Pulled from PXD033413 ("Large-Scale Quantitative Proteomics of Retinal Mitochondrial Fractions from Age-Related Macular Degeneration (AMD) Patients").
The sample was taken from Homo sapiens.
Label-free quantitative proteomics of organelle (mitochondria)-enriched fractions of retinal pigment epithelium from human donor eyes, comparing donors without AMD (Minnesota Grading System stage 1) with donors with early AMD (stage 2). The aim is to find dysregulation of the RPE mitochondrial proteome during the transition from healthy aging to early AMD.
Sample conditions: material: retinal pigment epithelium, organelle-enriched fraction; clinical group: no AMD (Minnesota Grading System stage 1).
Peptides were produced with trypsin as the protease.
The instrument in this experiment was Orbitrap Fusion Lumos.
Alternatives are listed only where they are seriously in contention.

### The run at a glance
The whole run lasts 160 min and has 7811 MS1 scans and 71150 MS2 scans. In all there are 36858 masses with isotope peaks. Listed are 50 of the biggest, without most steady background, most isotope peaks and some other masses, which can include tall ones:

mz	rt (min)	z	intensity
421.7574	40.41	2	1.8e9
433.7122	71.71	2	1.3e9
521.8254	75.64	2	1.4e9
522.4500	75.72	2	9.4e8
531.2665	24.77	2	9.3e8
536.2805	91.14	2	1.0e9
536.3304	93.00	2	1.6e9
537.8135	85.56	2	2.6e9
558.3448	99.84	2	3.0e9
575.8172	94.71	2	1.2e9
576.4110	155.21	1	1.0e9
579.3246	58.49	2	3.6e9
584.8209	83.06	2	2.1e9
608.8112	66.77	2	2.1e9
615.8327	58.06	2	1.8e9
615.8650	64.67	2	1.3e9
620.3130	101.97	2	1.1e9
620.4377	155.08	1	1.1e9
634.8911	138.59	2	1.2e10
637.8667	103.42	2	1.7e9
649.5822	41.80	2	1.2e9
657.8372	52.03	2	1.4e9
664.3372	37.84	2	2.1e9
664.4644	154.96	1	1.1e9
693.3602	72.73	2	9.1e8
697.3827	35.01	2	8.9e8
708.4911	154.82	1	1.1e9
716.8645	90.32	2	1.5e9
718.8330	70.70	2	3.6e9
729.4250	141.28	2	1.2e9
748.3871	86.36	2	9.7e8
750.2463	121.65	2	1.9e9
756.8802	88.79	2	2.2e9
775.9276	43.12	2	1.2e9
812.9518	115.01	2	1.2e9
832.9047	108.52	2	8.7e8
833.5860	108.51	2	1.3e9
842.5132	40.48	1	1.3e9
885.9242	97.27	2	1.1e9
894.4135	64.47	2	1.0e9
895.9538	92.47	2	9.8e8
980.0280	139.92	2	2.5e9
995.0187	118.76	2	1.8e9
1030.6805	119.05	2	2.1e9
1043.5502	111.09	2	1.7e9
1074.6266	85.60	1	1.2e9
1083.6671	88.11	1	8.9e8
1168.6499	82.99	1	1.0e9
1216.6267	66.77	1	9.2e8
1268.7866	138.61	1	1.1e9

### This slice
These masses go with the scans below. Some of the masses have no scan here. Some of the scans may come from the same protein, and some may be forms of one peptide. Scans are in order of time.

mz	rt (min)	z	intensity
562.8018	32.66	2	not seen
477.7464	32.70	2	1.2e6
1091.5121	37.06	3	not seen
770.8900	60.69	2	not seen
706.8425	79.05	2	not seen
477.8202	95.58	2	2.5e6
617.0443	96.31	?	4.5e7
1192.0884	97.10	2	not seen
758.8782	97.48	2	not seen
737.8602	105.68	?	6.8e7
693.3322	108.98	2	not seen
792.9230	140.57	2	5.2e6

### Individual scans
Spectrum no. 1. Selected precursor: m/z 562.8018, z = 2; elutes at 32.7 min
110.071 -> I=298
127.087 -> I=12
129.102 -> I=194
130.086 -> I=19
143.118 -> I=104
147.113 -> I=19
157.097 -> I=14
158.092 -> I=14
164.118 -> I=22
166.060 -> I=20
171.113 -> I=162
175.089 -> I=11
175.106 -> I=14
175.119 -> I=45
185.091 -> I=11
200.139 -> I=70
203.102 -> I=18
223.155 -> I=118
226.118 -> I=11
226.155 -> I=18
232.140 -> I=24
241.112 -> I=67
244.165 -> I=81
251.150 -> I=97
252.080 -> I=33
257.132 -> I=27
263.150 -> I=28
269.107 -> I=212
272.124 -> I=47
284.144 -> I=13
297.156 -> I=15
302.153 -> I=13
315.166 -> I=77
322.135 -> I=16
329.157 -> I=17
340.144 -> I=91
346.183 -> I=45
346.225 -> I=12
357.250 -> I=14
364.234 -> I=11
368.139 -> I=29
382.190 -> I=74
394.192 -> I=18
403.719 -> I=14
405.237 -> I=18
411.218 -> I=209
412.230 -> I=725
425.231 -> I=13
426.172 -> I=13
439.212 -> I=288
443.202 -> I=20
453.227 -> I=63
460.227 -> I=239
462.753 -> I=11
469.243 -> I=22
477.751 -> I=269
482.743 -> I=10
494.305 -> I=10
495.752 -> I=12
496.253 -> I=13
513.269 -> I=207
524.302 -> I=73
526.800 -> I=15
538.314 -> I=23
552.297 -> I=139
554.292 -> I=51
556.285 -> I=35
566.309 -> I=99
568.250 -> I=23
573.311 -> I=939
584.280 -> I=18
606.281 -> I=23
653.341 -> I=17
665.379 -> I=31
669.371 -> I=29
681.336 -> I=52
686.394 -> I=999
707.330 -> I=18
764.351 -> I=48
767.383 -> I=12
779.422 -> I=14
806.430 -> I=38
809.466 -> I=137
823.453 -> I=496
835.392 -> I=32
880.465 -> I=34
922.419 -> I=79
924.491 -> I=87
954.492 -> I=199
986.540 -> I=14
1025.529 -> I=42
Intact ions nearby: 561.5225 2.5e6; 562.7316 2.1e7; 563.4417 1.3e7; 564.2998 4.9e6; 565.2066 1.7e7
Sequences that fit:
  VAMHILNNGR | confident
Explained peaks: imm H 110.071; a2 143.118; y1-NH3 158.092; b2 171.113; y1 175.119; internal HI-CO 223.155; y2 232.140; internal MH-CO 241.112; internal HI 251.150; internal MH 269.107; b3-H2O 284.144; b3 302.153; y3-NH3 329.157; internal AMH 340.144; y3 346.183; internal HIL 364.234; internal MHI 382.190; y7-NH3(2+) 403.719; a4 411.218; y7(2+) 412.230; b4 439.212; y4-NH3 443.202; internal AMHI 453.227; y4 460.227; y8(2+) 477.751; y9(2+) 513.269; a5 524.302; b5 552.297; parent-NH3(2+) 554.292; y5-NH3 556.285; y5 573.311; b6 665.379; y6-NH3 669.371; y6 686.394; b7 779.422; y7-NH3 806.430; y7 823.453; y8 954.492; y9 1025.529
Likely also present: TTSAGTGGMWR [z=2] - b2 203.102; y5 606.281; y6 707.330; y7 764.351; y8 835.392; y9 922.419

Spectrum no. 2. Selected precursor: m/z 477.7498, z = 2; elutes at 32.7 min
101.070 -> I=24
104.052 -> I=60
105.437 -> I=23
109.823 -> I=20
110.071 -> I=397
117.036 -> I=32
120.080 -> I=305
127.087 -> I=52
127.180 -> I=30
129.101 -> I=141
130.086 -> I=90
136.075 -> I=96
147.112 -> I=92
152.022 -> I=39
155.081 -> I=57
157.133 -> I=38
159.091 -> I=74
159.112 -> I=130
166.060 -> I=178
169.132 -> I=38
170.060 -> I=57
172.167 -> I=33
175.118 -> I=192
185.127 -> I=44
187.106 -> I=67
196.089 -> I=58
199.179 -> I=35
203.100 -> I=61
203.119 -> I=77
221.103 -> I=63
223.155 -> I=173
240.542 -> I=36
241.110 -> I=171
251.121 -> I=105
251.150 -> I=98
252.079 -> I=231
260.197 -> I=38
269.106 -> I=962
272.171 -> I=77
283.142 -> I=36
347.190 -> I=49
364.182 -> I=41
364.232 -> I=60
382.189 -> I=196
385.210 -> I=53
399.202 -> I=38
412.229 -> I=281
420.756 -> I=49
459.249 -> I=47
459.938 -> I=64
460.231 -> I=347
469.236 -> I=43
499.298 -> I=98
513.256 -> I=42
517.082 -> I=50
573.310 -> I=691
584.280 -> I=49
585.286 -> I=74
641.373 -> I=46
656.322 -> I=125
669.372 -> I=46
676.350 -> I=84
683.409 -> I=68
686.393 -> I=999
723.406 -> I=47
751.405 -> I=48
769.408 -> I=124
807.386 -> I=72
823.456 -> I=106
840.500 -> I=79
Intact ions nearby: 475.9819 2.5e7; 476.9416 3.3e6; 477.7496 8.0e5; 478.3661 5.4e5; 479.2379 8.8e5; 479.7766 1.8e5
Relative to scan 1, this peptide measures about 170.10 Da lighter. Shared peaks include scan 1's y1, y5, y6, y7 and y7(2+). Shifted by that mass: scan 1's b4 to 269.106 (b2 here), b5 to 382.189 (b3 here).
Sequences that fit:
  MHILNNGR | confident
Explained peaks: imm M 104.052; imm H 110.071; y1 175.118; internal HI-CO 223.155; a2 241.110; internal HI 251.150; b2 269.106; b3-H2O 364.182; internal HIL 364.232; b3 382.189; y7(2+) 412.229; parent-NH3(2+) 469.236; y5 573.310; y6-NH3 669.372; y6 686.393; y7 823.456

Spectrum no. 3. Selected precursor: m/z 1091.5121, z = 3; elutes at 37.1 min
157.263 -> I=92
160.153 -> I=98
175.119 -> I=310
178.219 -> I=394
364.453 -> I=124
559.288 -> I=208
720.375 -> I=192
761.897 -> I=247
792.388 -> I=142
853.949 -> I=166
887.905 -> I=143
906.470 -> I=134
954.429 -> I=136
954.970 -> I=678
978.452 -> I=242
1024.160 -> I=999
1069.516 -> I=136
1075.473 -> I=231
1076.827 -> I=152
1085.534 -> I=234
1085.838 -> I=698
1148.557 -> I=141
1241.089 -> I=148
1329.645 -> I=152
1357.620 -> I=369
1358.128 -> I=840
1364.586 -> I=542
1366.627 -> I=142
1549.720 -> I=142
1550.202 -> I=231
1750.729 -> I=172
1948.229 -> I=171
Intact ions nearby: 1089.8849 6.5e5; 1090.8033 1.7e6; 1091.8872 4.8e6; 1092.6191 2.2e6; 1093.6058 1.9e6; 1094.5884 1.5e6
Sequences that fit:
  SDSIRPALNSPVERPSSDQEEGETSAQTER | tentative
Explained peaks: y1 175.119; b5 559.288; b14(2+) 761.897; y7 792.388; b16(2+) 853.949; b18(2+) 954.970; y9 978.452; y28(3+) 1024.160; parent-NH3(3+) 1085.838; b23(2+) 1241.089; y25(2+) 1357.620; y25(2+) iso1 1358.128; y12 1364.586; b29(2+) 1549.720; y16 1750.729

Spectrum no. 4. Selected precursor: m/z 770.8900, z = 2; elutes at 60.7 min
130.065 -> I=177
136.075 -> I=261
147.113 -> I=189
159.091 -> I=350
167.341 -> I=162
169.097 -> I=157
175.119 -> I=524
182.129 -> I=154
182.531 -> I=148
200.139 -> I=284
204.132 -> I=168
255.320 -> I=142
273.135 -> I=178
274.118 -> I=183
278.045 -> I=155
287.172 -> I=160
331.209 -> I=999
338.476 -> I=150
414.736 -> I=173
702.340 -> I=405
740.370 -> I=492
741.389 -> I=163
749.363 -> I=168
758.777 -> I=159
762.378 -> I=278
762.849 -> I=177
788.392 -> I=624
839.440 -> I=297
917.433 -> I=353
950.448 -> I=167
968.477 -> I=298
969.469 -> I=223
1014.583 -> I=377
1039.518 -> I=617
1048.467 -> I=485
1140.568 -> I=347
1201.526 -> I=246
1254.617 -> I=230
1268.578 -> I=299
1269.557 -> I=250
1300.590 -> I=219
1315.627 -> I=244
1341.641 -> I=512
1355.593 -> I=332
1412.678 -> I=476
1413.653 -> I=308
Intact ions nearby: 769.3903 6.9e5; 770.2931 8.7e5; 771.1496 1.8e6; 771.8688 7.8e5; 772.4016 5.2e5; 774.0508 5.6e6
Sequences that fit:
  KASNTAEVFFDGVR | confident
Explained peaks: y1 175.119; b2-H2O 182.129; b2 200.139; b3 287.172; y3 331.209; b7 702.340; y6 740.370; parent-NH3(2+) 762.378; y7 839.440; y8 968.477; y9 1039.518; y10 1140.568; y11 1254.617; y12 1341.641; y13 1412.678

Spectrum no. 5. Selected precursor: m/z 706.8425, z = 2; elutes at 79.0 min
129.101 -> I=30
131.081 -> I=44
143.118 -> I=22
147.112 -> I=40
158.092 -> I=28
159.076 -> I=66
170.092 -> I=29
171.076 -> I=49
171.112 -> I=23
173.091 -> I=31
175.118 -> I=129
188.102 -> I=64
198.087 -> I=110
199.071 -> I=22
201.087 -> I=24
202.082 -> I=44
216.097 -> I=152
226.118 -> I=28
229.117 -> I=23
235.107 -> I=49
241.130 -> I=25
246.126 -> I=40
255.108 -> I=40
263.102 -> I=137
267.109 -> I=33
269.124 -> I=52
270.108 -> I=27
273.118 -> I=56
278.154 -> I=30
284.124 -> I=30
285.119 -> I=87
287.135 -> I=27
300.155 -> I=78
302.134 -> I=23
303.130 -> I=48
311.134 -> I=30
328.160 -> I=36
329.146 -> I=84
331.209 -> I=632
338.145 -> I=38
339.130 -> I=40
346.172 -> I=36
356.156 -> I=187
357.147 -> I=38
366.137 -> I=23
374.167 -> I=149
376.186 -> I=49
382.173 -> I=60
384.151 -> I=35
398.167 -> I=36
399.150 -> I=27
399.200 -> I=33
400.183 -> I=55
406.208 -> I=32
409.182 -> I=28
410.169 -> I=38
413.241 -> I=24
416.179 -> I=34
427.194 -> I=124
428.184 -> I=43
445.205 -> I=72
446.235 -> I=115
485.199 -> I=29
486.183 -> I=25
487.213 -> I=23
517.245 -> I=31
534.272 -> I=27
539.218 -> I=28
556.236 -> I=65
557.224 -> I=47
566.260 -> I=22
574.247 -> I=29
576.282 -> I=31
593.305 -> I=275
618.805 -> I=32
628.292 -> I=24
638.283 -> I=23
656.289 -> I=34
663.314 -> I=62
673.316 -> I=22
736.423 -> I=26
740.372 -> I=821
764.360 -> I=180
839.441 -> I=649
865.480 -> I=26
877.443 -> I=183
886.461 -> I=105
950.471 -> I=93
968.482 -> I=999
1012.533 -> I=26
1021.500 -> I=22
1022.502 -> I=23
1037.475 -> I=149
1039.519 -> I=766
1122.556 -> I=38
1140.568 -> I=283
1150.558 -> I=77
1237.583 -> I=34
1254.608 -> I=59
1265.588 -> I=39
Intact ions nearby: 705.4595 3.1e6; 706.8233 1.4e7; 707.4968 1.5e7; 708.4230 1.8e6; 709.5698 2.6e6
Against scan 4, the neutral mass is about 128.10 Da lighter. Recurring here: scan 4's y1, y3, y6, y7, y8, y9, y10 and y11. Moved by the same mass: scan 4's b3 to 159.076 (b2 here), b7 to 574.247 (b6 here).
Sequences that fit:
  ASNTAEVFFDGVR | confident
Explained peaks: a2 131.081; y1-NH3 158.092; b2 159.076; internal TA 173.091; y1 175.118; internal NT-CO 188.102; internal NT-H2O 198.087; internal AE 201.087; internal SN 202.082; internal NT 216.097; internal EV 229.117; b3-H2O 255.108; internal NTA-H2O 269.124; b3 273.118; internal TAE-H2O 284.124; internal SNT-H2O 285.119; internal NTA 287.135; internal AEV 300.155; internal TAE 302.134; internal SNT 303.130; y3 331.209; a4 346.172; b4-H2O 356.156; b4 374.167; internal FFD 410.169; internal NTAE 416.179; b5-H2O 427.194; b5 445.205; y4 446.235; b6-H2O 556.236; b6-NH3 557.224; b6 574.247; y5-NH3 576.282; y5 593.305; y11-H2O(2+) 618.805; b7-NH3 656.289; b7 673.316; y6 740.372; y7 839.441; y8-H2O 950.471; y8 968.482; y9-H2O 1021.500; y9-NH3 1022.502; y9 1039.519; y10-H2O 1122.556; y10 1140.568; y11-NH3 1237.583; y11 1254.608
Likely also present: FDLC(cam)LTEQQMK [z=2] - y1 147.112; b2 263.102; y2 278.154; b3 376.186; y3 406.208; y4 534.272; y5 663.314; y6 764.360; y7 877.443; y8 1037.475; y9 1150.558; y10 1265.588

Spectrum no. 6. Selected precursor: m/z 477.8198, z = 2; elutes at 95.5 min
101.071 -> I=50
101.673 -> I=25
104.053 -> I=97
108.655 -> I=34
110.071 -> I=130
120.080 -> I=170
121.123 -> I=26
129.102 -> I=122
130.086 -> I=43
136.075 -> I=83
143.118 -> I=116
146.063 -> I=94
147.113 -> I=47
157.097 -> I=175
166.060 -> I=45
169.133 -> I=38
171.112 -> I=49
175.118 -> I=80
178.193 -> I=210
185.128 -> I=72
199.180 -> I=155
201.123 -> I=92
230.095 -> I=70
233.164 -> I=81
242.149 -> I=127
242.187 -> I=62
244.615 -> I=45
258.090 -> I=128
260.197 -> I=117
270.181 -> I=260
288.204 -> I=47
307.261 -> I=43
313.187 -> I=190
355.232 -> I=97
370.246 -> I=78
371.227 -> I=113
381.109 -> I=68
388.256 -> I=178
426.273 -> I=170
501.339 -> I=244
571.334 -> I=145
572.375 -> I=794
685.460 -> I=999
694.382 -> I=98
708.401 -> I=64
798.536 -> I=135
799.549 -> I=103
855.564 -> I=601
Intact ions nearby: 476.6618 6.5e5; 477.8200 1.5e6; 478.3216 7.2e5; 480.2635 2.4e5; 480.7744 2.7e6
Sequences that fit:
  VGILAIQLK | confident
Explained peaks: imm Q 101.071; a2 129.102; y1-NH3 130.086; internal GI-CO 143.118; y1 147.113; b2 157.097; internal GI 171.112; internal LA 185.128; internal IQ 242.149; a3 242.187; y2 260.197; b3 270.181; internal AIQ 313.187; internal IQL 355.232; y3-H2O 370.246; y3-NH3 371.227; y3 388.256; internal LAIQ 426.273; y4 501.339; y5 572.375; y6 685.460; y7 798.536; y8 855.564

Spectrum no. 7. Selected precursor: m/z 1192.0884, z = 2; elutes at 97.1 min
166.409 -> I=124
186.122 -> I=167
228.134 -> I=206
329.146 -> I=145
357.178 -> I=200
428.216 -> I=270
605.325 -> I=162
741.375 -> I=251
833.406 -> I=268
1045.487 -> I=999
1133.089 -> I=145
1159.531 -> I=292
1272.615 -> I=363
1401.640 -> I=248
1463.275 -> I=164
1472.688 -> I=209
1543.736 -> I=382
Sequences that fit:
  VQEAIAEVAAELNPDGSAQQQSK | confident
Explained peaks: b2 228.134; internal QEA 329.146; b3 357.178; b4 428.216; b7 741.375; y8 833.406; y10 1045.487; y11 1159.531; y12 1272.615; y13 1401.640; y14 1472.688; y15 1543.736

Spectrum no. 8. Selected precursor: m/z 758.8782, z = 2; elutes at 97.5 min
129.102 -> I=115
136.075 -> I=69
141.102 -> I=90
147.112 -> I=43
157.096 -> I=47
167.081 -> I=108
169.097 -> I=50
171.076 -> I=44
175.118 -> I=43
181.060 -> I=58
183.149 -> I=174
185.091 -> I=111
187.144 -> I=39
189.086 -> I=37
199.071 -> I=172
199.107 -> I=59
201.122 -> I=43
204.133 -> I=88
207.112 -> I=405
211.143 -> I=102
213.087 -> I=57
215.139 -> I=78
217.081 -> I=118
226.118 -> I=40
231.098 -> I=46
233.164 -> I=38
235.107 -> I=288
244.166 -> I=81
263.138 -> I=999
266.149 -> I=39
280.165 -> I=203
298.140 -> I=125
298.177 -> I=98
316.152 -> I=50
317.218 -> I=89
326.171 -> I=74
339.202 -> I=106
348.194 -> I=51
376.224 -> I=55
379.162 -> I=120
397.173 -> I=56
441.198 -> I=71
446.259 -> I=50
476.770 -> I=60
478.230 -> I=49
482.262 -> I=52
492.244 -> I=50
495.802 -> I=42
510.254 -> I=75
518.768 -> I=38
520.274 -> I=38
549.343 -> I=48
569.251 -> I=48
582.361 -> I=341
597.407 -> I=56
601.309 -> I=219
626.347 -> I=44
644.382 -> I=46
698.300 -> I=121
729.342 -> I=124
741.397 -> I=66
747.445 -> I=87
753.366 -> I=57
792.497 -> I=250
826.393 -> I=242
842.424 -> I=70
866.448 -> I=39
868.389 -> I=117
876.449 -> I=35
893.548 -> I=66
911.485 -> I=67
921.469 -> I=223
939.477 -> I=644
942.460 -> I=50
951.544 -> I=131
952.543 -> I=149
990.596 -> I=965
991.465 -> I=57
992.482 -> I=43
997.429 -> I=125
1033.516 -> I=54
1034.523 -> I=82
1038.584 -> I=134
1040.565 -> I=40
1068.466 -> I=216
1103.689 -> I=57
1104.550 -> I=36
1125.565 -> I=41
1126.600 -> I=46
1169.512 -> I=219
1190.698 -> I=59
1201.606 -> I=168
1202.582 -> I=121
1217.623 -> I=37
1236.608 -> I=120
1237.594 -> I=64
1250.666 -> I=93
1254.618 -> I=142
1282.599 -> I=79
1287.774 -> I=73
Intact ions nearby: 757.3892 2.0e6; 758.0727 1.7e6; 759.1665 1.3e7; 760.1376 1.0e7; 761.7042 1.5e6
Sequences that fit:
  ESVPLDDQEKLPF | confident
Explained peaks: a2 189.086; b2-H2O 199.071; b2 217.081; y2 263.138; b3-H2O 298.140; b3 316.152; internal PLD 326.171; y3 376.224; internal PLDD 441.198; internal PLDDQ 569.251; y10(2+) 601.309; internal PLDDQE 698.300; y7 876.449; y8 991.465; y9 1104.550; y10 1201.606; b11-H2O 1236.608; b11-NH3 1237.594; b11 1254.618

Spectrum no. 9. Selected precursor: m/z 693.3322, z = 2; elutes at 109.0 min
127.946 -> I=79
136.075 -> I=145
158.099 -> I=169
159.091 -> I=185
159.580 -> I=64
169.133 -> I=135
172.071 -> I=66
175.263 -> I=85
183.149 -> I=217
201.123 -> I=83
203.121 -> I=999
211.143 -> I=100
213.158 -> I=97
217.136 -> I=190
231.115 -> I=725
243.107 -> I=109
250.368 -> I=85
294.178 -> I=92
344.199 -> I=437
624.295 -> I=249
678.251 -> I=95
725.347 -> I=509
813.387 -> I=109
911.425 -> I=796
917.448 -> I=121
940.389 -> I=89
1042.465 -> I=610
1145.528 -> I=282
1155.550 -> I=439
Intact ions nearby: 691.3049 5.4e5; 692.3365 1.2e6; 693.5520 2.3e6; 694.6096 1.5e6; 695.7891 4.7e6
Sequences that fit:
  MVLMWTSGDAFK | confident
Explained peaks: imm W 159.091; a2 203.121; internal VL 213.158; b2 231.115; y2 294.178; b3 344.199; y6 624.295; y7 725.347; y8 911.425; y9 1042.465; y10 1155.550

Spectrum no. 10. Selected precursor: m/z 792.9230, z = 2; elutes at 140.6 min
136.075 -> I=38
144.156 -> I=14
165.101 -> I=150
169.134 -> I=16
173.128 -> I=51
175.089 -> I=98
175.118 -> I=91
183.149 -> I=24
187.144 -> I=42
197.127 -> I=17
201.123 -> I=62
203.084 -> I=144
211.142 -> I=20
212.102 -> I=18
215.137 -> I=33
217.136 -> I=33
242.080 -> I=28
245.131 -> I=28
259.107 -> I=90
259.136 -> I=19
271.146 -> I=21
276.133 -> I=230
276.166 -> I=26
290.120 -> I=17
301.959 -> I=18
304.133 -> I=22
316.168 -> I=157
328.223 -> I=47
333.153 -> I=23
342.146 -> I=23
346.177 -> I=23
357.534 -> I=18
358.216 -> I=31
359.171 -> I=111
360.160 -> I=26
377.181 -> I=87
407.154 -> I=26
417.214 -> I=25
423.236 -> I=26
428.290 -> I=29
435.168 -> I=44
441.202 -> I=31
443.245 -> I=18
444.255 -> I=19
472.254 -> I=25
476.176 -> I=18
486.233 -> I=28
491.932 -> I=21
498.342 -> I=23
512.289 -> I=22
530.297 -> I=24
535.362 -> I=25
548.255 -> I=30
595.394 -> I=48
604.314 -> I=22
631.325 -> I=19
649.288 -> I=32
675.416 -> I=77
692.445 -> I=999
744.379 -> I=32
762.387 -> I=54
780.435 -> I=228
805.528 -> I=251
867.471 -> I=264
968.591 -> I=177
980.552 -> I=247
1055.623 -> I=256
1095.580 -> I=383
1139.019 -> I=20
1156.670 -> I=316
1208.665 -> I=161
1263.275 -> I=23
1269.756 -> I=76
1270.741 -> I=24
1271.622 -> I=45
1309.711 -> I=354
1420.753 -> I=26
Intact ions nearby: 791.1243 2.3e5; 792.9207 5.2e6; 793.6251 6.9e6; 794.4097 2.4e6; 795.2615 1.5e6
Sequences that fit:
  FQTIDLSPFLFTR | confident
Explained peaks: y1 175.118; b2-NH3 259.107; b2 276.133; y2 276.166; b3-H2O 359.171; b3 377.181; y3 423.236; b4-H2O 472.254; y6 780.435; y7 867.471; y8 980.552; y9 1095.580; y10 1208.665; y11 1309.711; y12-NH3 1420.753
Likely also present: AMLLTSYLPPPLLR [z=2] - b2 203.084; b3 316.168; y4 498.342; b5 530.297; y5 595.394; y6 692.445; y7 805.528; y8 968.591; y9 1055.623; y10 1156.670; y11 1269.756

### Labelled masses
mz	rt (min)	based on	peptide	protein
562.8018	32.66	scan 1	VAMHILNNGR	ACADVL
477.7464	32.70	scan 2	MHILNNGR	ACADVL
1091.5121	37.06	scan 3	SDSIRPALNSPVERPSSDQEEGETSAQTER (uncertain)	AMFR, if the peptide is right
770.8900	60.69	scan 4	KASNTAEVFFDGVR	ACADVL
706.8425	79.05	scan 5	ASNTAEVFFDGVR	ACADVL
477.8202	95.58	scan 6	VGILAIQLK	TRAPPC11
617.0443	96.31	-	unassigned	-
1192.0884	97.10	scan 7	VQEAIAEVAAELNPDGSAQQQSK	GPAM
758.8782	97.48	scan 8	ESVPLDDQEKLPF	PIGS
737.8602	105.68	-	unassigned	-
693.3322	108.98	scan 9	MVLMWTSGDAFK	SLC66A2
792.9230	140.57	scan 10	FQTIDLSPFLFTR	FOXRED1

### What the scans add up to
- Scans 1, 2, 4 and 5: 4 peptides of Very long-chain specific acyl-CoA dehydrogenase, mitochondrial (ACADVL, P49748). These scans cover residues 303-316 and 332-341 of its 655 residues.